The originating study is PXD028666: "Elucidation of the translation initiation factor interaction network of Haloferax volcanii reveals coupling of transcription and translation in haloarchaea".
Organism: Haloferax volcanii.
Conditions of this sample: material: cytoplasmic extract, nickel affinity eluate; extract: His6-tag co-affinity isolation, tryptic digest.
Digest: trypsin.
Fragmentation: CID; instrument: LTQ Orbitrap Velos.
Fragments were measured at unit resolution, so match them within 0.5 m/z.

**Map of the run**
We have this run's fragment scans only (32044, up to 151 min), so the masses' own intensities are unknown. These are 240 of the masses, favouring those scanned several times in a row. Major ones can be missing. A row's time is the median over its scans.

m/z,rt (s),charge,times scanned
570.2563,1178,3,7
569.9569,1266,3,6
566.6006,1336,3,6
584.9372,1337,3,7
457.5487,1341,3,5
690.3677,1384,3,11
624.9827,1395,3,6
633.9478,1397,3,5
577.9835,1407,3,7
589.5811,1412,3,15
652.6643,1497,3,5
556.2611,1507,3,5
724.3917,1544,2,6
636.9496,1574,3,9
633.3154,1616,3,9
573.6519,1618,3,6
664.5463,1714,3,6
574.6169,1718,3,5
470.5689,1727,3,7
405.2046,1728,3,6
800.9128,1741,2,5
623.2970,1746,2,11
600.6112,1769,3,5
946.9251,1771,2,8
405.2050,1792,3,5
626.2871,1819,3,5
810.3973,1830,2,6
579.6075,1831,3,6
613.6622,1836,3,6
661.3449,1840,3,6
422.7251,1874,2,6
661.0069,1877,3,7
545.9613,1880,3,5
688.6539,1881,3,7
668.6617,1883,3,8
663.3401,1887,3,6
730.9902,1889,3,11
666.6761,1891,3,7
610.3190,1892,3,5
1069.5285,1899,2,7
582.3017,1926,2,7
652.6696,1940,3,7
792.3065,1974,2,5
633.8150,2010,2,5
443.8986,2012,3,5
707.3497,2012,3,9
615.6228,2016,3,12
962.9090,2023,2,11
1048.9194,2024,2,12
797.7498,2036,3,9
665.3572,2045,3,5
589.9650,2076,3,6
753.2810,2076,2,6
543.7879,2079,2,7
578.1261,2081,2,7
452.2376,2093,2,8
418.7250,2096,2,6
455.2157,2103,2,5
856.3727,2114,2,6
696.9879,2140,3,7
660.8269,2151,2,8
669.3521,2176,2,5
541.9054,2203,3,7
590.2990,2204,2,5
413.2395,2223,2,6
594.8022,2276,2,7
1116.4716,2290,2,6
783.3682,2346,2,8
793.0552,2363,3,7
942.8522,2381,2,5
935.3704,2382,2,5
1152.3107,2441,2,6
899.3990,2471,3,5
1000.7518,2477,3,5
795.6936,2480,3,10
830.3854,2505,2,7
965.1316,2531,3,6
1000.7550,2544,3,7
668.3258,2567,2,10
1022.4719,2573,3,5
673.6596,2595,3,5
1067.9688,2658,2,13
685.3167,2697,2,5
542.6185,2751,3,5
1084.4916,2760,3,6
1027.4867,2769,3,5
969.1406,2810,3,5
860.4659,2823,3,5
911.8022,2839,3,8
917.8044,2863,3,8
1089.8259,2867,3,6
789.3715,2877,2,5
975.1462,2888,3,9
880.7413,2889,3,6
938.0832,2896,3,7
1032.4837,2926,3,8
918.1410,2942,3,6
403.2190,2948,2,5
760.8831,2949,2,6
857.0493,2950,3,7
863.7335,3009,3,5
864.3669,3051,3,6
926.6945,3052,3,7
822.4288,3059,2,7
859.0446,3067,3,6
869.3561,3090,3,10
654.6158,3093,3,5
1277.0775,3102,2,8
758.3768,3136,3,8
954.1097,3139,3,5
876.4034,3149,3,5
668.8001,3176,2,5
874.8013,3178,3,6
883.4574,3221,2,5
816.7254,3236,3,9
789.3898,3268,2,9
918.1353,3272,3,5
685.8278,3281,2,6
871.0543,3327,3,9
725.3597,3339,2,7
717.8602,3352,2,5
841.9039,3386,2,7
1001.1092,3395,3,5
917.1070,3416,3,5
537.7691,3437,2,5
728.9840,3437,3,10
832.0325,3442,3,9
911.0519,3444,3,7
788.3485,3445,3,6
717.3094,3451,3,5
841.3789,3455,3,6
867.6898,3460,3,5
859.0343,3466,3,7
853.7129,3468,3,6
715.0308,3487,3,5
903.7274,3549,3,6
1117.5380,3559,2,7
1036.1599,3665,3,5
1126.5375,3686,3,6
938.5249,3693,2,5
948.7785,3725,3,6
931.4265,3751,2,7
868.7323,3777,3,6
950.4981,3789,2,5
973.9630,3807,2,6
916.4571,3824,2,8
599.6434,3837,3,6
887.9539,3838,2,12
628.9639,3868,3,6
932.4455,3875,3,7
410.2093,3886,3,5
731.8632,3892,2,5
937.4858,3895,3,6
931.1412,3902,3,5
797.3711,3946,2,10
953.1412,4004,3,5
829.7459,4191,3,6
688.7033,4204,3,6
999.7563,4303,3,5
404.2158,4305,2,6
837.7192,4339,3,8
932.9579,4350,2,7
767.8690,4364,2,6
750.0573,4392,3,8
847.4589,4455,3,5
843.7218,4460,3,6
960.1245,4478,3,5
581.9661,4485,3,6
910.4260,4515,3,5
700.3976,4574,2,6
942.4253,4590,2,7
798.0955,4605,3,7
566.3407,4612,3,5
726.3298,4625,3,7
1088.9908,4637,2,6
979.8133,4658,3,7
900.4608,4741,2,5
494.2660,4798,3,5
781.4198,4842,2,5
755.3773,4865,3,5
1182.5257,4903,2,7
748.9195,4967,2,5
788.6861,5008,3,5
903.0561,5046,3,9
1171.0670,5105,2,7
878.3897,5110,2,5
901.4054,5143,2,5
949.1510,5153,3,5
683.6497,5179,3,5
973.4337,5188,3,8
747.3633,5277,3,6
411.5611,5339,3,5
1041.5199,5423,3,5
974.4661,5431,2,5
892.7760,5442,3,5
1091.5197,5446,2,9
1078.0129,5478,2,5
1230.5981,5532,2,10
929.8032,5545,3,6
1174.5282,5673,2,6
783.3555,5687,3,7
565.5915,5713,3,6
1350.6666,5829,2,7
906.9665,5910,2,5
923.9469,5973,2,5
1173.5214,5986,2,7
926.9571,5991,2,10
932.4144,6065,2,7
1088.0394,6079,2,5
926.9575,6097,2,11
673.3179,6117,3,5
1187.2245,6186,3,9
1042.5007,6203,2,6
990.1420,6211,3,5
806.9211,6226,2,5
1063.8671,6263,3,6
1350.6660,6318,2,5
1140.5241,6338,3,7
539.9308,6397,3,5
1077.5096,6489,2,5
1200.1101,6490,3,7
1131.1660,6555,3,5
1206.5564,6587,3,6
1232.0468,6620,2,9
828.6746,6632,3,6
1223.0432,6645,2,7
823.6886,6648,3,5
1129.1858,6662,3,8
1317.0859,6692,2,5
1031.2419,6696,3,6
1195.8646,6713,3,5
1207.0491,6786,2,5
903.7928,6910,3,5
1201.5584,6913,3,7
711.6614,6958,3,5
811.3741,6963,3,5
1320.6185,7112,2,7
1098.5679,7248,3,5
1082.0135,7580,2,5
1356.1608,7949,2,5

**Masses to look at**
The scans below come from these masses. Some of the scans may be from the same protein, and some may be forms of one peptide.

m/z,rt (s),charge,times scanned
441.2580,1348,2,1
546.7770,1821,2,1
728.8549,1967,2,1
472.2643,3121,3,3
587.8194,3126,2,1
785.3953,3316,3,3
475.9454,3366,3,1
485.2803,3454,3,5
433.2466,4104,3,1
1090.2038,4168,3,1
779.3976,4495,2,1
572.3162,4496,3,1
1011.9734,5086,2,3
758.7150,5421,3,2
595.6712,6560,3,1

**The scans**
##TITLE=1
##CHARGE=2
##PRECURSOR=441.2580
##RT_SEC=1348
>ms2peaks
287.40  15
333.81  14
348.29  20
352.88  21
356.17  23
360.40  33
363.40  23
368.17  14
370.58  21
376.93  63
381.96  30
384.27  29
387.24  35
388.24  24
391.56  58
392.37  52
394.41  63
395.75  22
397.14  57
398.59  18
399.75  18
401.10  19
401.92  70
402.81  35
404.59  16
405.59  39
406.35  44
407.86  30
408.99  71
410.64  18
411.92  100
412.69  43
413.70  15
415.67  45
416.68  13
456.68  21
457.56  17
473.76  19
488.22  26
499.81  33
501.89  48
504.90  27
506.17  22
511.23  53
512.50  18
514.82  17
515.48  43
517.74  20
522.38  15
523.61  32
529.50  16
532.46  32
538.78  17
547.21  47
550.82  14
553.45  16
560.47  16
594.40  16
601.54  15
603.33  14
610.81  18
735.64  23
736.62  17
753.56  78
Putative peptide: unassigned

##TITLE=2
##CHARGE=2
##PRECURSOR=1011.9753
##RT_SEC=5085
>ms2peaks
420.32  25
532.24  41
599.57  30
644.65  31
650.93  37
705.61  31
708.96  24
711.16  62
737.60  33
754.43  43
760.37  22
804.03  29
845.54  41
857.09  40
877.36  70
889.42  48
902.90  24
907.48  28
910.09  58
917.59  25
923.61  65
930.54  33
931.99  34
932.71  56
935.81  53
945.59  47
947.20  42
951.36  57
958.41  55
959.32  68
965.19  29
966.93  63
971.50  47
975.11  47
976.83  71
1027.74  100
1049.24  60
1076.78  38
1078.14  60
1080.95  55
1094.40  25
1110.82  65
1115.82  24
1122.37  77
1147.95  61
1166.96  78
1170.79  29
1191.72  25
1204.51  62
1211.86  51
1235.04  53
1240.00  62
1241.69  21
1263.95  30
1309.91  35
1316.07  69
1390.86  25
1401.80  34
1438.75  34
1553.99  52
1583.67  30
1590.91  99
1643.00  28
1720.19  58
Putative peptide: VLDAAYESGERGGWVEVEG, probability 90%
Protein: Gfo/Idh/MocA family oxidoreductase (JK351_02440, A0A8T5BXU4)
Fragment assignments:
1590.91,b15
910.09,b17^2
532.24,y5
804.03,y15-H2O^2
1390.86,y13
1191.72,b11

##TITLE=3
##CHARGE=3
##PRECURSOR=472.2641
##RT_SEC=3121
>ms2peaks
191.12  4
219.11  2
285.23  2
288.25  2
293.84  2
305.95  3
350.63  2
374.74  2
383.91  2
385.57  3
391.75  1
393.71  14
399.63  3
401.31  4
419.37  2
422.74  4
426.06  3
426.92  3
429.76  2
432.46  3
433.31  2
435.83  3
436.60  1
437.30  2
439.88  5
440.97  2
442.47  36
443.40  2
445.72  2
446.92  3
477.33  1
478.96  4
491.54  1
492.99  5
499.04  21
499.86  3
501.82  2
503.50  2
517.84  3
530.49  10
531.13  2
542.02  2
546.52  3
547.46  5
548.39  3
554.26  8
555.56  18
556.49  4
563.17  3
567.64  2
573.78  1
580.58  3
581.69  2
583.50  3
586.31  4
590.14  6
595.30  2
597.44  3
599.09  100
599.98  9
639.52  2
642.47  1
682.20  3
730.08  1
Putative peptide: AFSLIGSEHGIKR, probability 95%
Protein: Large ribosomal subunit protein eL20 (rpl18a, A0A558GAD4)
Fragment assignments:
599.09,y11^2
442.47,y8^2
499.04,y9^2
555.56,y10^2
393.71,y11-H2O^3
191.12,a2
419.37,b4

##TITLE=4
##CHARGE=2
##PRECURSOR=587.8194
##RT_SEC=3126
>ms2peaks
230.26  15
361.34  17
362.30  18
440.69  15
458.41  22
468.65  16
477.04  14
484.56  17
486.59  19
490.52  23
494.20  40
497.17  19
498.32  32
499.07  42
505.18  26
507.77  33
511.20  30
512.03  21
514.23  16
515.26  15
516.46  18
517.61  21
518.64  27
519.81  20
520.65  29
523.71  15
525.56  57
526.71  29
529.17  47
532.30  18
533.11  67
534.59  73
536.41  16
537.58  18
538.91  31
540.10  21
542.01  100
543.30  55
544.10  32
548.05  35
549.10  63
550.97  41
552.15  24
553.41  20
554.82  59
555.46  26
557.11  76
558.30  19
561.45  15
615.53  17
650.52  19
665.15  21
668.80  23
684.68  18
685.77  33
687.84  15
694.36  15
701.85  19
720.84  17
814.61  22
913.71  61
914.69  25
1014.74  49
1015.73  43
Putative peptide: TKVELNEVTAA, probability 99%
Protein: Large ribosomal subunit protein eL20 (rpl18a, A0A558GAD4)
Fragment assignments:
913.71,b8
1014.74,b9
914.69,b8 iso1
490.52,y5
458.41,b4
814.61,b7
553.41,b5-H2O
537.58,y10^2
361.34,y4
230.26,b2

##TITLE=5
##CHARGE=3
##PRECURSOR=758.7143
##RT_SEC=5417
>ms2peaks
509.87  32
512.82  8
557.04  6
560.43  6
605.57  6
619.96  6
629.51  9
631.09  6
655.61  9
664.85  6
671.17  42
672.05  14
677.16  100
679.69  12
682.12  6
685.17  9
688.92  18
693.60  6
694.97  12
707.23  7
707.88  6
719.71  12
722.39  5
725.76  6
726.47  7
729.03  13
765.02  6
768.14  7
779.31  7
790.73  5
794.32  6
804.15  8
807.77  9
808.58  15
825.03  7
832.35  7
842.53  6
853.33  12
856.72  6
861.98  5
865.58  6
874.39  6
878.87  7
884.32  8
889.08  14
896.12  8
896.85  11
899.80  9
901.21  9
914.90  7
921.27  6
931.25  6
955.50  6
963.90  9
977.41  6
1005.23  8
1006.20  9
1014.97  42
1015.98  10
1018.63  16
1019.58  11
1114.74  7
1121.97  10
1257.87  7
Putative peptide: VFPDEGGRLALTPIDADSASSR, probability 90%
Protein: Small ribosomal subunit protein eS4 (rps4e, A0A8T5BYS0)
Fragment assignments:
677.16,b13^2 or y20^3
1014.97,y20^2
509.87,y10^2
1018.63,y10
808.58,y8
1019.58,y10 iso1
963.90,b19^2
884.32,b17^2

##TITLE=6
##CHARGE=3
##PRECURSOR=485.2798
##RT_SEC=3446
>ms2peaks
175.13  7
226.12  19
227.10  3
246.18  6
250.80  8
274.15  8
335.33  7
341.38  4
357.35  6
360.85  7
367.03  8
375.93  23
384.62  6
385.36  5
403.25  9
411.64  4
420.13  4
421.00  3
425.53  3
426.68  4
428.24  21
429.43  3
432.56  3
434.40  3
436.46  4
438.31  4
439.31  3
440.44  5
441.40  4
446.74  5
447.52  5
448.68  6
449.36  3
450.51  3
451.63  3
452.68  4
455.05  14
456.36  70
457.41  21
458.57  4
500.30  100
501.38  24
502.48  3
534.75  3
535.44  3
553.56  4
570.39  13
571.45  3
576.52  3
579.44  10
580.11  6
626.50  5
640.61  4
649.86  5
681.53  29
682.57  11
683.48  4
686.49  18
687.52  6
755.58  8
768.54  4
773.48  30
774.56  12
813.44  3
Putative peptide: RLSVPKSWPVER, probability 99%
Protein: Small ribosomal subunit protein eS4 (rps4e, A0A8T5BYS0)
Fragment assignments:
500.30,y4
456.36,b4
773.48,y6
681.53,b6
501.38,y4 iso1
375.93,b7-H2O^2
457.41,b4 iso1
686.49,y5
774.56,y6 iso1
682.57,b6 iso1
403.25,y3
250.80,y4^2
175.13,y1
357.35,b3
687.52,y5 iso1
768.54,b7
553.56,b5
535.44,b5-H2O

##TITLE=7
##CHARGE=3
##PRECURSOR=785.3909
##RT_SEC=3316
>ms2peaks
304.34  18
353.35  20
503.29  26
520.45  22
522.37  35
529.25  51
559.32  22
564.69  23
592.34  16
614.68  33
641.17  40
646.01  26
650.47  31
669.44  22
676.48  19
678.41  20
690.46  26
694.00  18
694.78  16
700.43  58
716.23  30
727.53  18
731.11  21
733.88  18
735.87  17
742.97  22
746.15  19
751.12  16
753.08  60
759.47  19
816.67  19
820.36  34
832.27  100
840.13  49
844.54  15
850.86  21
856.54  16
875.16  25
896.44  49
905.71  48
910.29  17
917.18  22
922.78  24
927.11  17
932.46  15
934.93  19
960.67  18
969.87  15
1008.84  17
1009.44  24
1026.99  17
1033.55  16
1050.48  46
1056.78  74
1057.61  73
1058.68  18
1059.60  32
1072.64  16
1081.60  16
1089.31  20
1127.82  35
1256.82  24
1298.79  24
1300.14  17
Putative peptide: GVVHEFTKTVEAPNENVAQER, probability 90%
Protein: Large ribosomal subunit protein eL20 (rpl18a, A0A558GAD4)
Fragment assignments:
1056.78,y9
700.43,y18^3
529.25,y14^3 or y9^2
1050.48,y18^2
641.17,b12-H2O^2
522.37,b5
1127.82,y10
820.36,b15^2
614.68,b11^2
716.23,y6
503.29,y4
1256.82,y11
1298.79,b12
564.69,y10^2
917.18,y16^2
669.44,b6
678.41,y12^2
304.34,y2

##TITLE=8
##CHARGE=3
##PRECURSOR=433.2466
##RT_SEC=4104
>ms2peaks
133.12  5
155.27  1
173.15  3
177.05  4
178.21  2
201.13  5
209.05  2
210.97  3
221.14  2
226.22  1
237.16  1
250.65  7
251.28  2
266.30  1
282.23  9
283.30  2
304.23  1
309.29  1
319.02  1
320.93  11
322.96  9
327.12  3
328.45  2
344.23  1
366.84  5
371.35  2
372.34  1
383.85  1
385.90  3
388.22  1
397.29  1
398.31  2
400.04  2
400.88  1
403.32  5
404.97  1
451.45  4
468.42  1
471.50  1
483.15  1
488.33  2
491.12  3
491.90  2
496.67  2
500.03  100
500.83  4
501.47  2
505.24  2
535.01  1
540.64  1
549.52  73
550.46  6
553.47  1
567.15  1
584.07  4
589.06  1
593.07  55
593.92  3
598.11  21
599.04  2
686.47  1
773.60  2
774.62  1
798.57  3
Relative to scan 6, this peptide measures about 156.10 Da lighter. The peaks in common include scan 6's y3, y4^2 and y6. Shifted by that mass: that scan's b3 to 201.13 (b2 here).
Putative peptide: LSVPKSWPVER, probability 99%
Protein: Small ribosomal subunit protein eS4 (rps4e, A0A8T5BYS0)
Fragment assignments:
500.03,y8^2
549.52,y9^2
593.07,y10^2
282.23,b3-H2O
250.65,y4^2
201.13,b2
403.32,y3
451.45,y7^2
173.15,a2
798.57,b7
400.04,b7^2
773.60,y6

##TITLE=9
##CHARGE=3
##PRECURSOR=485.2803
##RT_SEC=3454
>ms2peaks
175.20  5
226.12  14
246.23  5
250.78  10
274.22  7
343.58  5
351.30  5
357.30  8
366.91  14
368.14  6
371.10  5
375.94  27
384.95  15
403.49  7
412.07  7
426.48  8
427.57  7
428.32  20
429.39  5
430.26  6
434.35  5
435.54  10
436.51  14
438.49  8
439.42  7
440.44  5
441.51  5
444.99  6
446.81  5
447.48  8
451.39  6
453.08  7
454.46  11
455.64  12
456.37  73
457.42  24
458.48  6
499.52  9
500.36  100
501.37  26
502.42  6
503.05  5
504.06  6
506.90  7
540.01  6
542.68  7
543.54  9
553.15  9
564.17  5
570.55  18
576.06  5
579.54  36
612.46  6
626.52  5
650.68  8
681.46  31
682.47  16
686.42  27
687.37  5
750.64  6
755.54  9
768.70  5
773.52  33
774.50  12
The same precursor as scan 6 and at about the same time. The peaks in common include that scan's b3, b4, b6, y1, y4, y4^2, y5 and y6.
Putative peptide: RLSVPKSWPVER, probability 99%
Protein: Small ribosomal subunit protein eS4 (rps4e, A0A8T5BYS0)
Fragment assignments:
500.36,y4
456.37,b4
773.52,y6
681.46,b6
686.42,y5
375.94,b7-H2O^2
501.37,y4 iso1
457.42,b4 iso1
428.32,a4
682.47,b6 iso1
384.95,b7^2
366.91,y9^3
774.50,y6 iso1
250.78,y4^2
357.30,b3
451.39,y7^2
175.20,y1
687.37,y5 iso1
576.06,b10^2

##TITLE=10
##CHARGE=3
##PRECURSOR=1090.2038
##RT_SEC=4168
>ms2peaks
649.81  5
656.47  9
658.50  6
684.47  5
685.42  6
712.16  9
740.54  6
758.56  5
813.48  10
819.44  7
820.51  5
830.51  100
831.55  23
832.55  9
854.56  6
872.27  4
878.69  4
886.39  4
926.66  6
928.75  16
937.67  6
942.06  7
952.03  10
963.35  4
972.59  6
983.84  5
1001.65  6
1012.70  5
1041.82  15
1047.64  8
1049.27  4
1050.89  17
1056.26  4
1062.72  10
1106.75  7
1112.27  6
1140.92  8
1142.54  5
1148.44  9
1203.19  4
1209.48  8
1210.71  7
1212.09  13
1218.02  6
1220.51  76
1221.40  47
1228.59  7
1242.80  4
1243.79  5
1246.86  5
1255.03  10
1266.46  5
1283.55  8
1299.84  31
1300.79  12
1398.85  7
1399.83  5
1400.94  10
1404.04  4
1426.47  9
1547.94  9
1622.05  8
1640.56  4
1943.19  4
Putative peptide: RAETVTGDPNVGEGFGLAVVGHGTERNENSAK, probability 90%
Protein: Sirohydrochlorin cobaltochelatase (JK351_00105, A0A8T5C6K6)
Fragment assignments:
830.51,b8
1220.51,y24^2
1299.84,y12
831.55,b8 iso1
1041.82,b10 or b31^3
1300.79,y12 iso1
813.48,b8-NH3
1547.94,y31-H2O^2
1140.92,b11
1398.85,y13
658.50,b6
1399.83,y13 iso1
963.35,y19-H2O^2
1943.19,y19
1242.80,y11
1056.26,y21-H2O^2

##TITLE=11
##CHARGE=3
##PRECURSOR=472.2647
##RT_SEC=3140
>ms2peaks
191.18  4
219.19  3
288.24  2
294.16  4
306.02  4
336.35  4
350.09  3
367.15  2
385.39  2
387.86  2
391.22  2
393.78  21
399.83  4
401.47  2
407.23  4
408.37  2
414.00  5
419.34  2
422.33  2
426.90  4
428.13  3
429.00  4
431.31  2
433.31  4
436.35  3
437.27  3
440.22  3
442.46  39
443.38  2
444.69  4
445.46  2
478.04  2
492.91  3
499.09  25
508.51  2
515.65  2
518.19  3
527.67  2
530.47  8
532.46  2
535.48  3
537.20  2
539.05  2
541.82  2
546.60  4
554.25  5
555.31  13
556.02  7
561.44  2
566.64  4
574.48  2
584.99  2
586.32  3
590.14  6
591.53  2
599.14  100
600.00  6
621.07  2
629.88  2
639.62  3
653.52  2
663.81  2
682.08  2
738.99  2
The same precursor as scan 3 and at about the same time. The peaks in common include that scan's y8^2, y9^2, y10^2 and y11^2.
Putative peptide: AFSLIGSEHGIKR, probability 99%
Protein: Large ribosomal subunit protein eL20 (rpl18a, A0A558GAD4)
Fragment assignments:
599.14,y11^2
442.46,y8^2
499.09,y9^2
393.78,y11-H2O^3
555.31,y10^2
219.19,b2

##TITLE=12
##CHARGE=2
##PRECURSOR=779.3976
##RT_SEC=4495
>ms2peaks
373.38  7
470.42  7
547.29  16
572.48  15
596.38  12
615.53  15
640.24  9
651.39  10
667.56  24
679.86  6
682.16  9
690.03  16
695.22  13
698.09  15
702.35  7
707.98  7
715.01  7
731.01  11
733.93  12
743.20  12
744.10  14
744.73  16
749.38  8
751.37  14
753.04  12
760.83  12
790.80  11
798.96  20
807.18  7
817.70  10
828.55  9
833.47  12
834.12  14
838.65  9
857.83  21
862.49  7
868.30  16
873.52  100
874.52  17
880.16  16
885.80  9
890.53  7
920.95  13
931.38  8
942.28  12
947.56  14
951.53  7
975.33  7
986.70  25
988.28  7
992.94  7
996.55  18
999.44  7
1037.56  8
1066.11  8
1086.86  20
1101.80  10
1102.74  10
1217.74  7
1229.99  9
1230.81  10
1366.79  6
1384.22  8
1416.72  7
Putative peptide: AADAGADIGNSLEVVR, probability 99%
Protein: Sirohydrochlorin cobaltochelatase (JK351_00105, A0A8T5C6K6)
Fragment assignments:
873.52,y8
986.70,y9
667.56,b8-H2O
874.52,y8 iso1
615.53,y5
572.48,b7
744.10,y15^2
1101.80,y10
1229.99,y12
373.38,y3
702.35,y6
1366.79,b15-NH3

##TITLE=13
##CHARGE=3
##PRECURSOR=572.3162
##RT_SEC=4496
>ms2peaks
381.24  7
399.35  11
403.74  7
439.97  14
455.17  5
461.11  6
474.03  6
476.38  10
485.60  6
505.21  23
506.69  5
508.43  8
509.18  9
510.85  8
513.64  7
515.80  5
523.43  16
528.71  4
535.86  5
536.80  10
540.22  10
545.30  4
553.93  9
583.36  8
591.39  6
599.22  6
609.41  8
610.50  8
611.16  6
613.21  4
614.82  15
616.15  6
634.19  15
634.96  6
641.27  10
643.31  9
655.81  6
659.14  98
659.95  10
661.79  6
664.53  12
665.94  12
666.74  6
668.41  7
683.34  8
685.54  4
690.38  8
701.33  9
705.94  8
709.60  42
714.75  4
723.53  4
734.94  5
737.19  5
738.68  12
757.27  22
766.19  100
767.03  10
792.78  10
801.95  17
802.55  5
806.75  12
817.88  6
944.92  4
Putative peptide: LALTPIDADSASSRLGK, probability 90%
Protein: Small ribosomal subunit protein eS4 (rps4e, A0A8T5BYS0)
Fragment assignments:
766.19,y15^2
659.14,y13^2
709.60,y14^2
399.35,b4
553.93,y11^2
610.50,y12^2
609.41,b6
381.24,b4-H2O
591.39,b6-H2O

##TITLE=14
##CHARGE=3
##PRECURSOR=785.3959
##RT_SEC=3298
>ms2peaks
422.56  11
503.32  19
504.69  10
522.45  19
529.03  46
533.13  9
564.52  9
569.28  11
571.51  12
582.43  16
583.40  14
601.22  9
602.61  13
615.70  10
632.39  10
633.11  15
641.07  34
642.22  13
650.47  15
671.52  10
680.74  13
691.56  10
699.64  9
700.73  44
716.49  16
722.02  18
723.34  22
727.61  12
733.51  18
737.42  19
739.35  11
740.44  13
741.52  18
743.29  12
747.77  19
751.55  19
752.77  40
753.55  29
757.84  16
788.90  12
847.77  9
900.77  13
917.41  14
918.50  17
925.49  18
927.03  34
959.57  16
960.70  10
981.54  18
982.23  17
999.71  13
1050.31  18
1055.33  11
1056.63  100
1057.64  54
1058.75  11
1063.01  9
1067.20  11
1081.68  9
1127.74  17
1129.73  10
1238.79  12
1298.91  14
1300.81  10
The same precursor as scan 7 and at about the same time. The peaks in common include scan 7's b5, y4, y6, y9, y10, y10^2, y18^2 and y18^3.
Putative peptide: GVVHEFTKTVEAPNENVAQER, probability 99%
Protein: Large ribosomal subunit protein eL20 (rpl18a, A0A558GAD4)
Fragment assignments:
1056.63,y9
1057.64,y9 iso1
529.03,y9^2 or y14^3
700.73,y18^3
641.07,b12-H2O^2
503.32,y4
522.45,b5
981.54,y17^2 or b9-H2O
1050.31,y18^2
1127.74,y10
716.49,y6
959.57,y8
999.71,b9
960.70,y8 iso1
1081.68,b20-H2O^2 or b10-NH3
564.52,y10^2

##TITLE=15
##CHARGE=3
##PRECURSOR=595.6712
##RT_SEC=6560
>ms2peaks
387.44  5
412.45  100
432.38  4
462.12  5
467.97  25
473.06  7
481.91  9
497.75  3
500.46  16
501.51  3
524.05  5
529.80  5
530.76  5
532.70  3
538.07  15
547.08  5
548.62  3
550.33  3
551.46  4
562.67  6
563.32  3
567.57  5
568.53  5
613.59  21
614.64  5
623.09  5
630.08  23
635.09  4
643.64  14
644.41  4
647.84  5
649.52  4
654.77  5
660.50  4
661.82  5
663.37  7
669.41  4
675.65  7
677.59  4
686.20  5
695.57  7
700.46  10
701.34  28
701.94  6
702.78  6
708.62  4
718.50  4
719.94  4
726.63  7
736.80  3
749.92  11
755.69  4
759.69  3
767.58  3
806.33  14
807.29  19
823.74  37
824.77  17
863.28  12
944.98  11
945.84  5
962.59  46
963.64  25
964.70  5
Putative peptide: AGAGPHGEEGVPLLIVLR, probability 99%
Protein: Small ribosomal subunit protein eS4 (rps4e, A0A8T5BYS0)
Fragment assignments:
412.45,y7^2
962.59,b11
823.74,y7
963.64,b11 iso1
613.59,y5
824.77,y7 iso1
500.46,y4
643.64,b14^2
806.33,b17^2 or b9
863.28,b10
481.91,b11^2
726.63,y6
387.44,y3
614.64,y5 iso1
501.51,y4 iso1

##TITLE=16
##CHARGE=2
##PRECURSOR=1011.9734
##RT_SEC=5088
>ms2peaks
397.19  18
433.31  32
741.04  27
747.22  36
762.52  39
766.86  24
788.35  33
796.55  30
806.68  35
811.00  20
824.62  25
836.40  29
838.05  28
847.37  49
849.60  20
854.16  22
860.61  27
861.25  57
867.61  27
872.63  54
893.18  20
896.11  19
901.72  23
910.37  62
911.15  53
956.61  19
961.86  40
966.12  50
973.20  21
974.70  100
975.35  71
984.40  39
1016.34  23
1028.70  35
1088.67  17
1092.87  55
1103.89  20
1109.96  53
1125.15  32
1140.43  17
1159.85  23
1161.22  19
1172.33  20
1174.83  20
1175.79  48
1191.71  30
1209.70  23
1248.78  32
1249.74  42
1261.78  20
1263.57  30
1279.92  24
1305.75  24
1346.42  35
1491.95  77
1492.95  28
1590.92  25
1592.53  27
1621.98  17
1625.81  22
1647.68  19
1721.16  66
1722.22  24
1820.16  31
The same precursor as scan 2 and at about the same time. Recurring here: that scan's b11, b15 and b17^2.
Putative peptide: VLDAAYESGERGGWVEVEG, probability 99%
Protein: Gfo/Idh/MocA family oxidoreductase (JK351_02440, A0A8T5BXU4)
Fragment assignments:
974.70,b18^2
1491.95,b14
910.37,b17^2
762.52,b7
433.31,y4
1248.78,b12
1191.71,b11
1492.95,b14 iso1
860.61,b16^2
1590.92,b15
1305.75,b13
849.60,b8
1261.78,y12
1174.83,y11

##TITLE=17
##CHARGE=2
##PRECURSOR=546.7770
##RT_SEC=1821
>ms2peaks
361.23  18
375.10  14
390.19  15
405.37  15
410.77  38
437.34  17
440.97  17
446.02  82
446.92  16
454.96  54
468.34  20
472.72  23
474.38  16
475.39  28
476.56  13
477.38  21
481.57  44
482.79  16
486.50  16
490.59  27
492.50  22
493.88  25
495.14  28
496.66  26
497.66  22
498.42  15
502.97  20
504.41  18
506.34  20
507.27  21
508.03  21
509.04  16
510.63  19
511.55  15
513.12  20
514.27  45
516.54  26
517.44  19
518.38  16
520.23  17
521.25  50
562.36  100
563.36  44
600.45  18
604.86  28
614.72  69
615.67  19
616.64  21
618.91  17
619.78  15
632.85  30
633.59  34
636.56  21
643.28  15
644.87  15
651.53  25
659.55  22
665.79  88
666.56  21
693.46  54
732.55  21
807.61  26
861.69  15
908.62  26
Putative peptide: LATNMSNSVR, probability 99%
Protein: UCP012666 family protein (JK351_09335, A0A8T5C202)
Fragment assignments:
562.36,y5
454.96,y8^2
693.46,y6
563.36,y5 iso1
475.39,y4
807.61,y7
908.62,y8
361.23,y3

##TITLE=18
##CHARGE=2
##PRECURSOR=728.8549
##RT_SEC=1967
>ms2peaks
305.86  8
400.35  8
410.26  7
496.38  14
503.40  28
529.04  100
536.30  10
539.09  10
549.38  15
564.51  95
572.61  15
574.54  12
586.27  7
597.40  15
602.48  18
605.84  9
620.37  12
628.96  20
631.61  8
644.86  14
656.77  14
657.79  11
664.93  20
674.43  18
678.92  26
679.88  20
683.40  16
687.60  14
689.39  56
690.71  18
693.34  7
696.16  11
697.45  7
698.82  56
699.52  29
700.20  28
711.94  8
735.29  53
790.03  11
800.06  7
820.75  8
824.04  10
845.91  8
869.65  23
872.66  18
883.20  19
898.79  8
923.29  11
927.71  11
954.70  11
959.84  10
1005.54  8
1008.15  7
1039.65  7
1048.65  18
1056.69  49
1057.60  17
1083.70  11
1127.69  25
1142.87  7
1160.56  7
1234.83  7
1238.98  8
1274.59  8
Against scan 7, this peptide measures about 897.46 Da lighter. Shared peaks include that scan's y4, y9, y10 and y10^2.
Putative peptide: TVEAPNENVAQER, probability 99%
Protein: Large ribosomal subunit protein eL20 (rpl18a, A0A558GAD4)
Fragment assignments:
529.04,y9^2
564.51,y10^2
1056.69,y9
699.52,y6-NH3
503.40,y4
1127.69,y10
628.96,y11^2
602.48,y5
1057.60,y9 iso1
954.70,b9
1039.65,y9-NH3

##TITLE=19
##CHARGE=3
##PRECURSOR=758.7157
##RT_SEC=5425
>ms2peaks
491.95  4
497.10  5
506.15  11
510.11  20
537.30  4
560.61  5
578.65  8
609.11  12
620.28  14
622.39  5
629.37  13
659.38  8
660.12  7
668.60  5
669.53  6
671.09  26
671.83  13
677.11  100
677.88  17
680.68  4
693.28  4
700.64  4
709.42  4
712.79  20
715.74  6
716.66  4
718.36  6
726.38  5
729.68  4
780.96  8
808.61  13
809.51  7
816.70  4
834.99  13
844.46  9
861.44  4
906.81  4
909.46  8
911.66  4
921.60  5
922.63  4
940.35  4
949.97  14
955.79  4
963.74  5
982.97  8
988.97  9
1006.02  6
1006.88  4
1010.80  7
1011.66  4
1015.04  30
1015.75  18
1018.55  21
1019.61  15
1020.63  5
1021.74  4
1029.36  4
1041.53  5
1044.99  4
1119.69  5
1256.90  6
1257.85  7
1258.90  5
Putative peptide: VFPDEGGRLALTPIDADSASSR, probability 90%
Protein: Small ribosomal subunit protein eS4 (rps4e, A0A8T5BYS0)
Fragment assignments:
677.11,b13^2 or y20^3
1018.55,y10
1019.61,y10 iso1
620.28,b12-NH3^2 or b12-H2O^2
834.99,y17-H2O^2
622.39,y6
693.28,y7

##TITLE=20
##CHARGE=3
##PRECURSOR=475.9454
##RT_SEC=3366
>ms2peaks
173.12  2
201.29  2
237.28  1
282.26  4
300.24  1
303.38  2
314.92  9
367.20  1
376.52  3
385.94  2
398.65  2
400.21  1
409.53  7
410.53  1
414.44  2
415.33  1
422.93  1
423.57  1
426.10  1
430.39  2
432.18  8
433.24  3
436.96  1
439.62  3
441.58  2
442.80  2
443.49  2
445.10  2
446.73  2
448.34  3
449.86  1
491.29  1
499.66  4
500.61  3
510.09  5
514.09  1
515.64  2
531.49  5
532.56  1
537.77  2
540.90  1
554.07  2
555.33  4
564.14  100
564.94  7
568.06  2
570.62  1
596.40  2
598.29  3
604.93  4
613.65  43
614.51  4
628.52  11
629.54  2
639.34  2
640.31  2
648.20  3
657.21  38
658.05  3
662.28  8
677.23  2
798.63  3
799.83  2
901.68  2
Compared with scan 8, this peptide measures about 128.10 Da heavier. Shared peaks include that scan's b2 and b7. Moved by the same mass, divided by the ion's charge: that scan's y3 to 531.49 (y4 here), y4^2 to 314.92 (y5^2 here), y6 to 901.68 (y7 here), y7^2 to 515.64 (y8^2 here), y8^2 to 564.14 (y9^2 here).
Putative peptide: LSVPKSWPVERK, probability 99%
Protein: Small ribosomal subunit protein eS4 (rps4e, A0A8T5BYS0)
Fragment assignments:
564.14,y9^2
613.65,y10^2
657.21,y11^2
628.52,y5
314.92,y5^2
432.18,y3
531.49,y4
282.26,b3-H2O
798.63,b7
433.24,y3 iso1
448.34,b8^2
515.64,y8^2
901.68,y7
201.29,b2
629.54,y5 iso1
532.56,y4 iso1

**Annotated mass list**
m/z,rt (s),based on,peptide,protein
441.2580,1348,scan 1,unassigned,-
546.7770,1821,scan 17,LATNMSNSVR,UCP012666 family protein (A0A8T5C202)
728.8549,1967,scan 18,TVEAPNENVAQER,rpl18a
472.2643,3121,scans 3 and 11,AFSLIGSEHGIKR,rpl18a
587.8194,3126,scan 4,TKVELNEVTAA,rpl18a
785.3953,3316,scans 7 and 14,GVVHEFTKTVEAPNENVAQER,rpl18a
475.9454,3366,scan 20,LSVPKSWPVERK,rps4e
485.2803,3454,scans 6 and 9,RLSVPKSWPVER,rps4e
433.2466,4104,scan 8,LSVPKSWPVER,rps4e
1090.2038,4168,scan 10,RAETVTGDPNVGEGFGLAVVGHGTERNENSAK,Sirohydrochlorin cobaltochelatase (A0A8T5C6K6)
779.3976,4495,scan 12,AADAGADIGNSLEVVR,Sirohydrochlorin cobaltochelatase (A0A8T5C6K6)
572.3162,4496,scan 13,LALTPIDADSASSRLGK,rps4e
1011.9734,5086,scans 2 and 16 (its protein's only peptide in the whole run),VLDAAYESGERGGWVEVEG,Gfo/Idh/MocA family oxidoreductase (A0A8T5BXU4) (rests on one peptide)
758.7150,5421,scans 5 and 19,VFPDEGGRLALTPIDADSASSR,rps4e
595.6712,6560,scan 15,AGAGPHGEEGVPLLIVLR,rps4e

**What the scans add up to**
- Scans 3, 4, 7, 11, 14 and 18: 4 peptides of Large ribosomal subunit protein eL20 (rpl18a, A0A558GAD4). These scans cover residues 14-58 of its 58 residues.
- Scans 5, 6, 8, 9, 13, 15, 19 and 20: 6 peptides of Small ribosomal subunit protein eS4 (rps4e, A0A8T5BYS0). These scans cover residues 7-19, 27-44 and 96-120 of its 247 residues.
- Scans 10 and 12: 2 peptides of Sirohydrochlorin cobaltochelatase (JK351_00105, A0A8T5C6K6). These scans cover residues 132-163 and 266-281 of its 292 residues.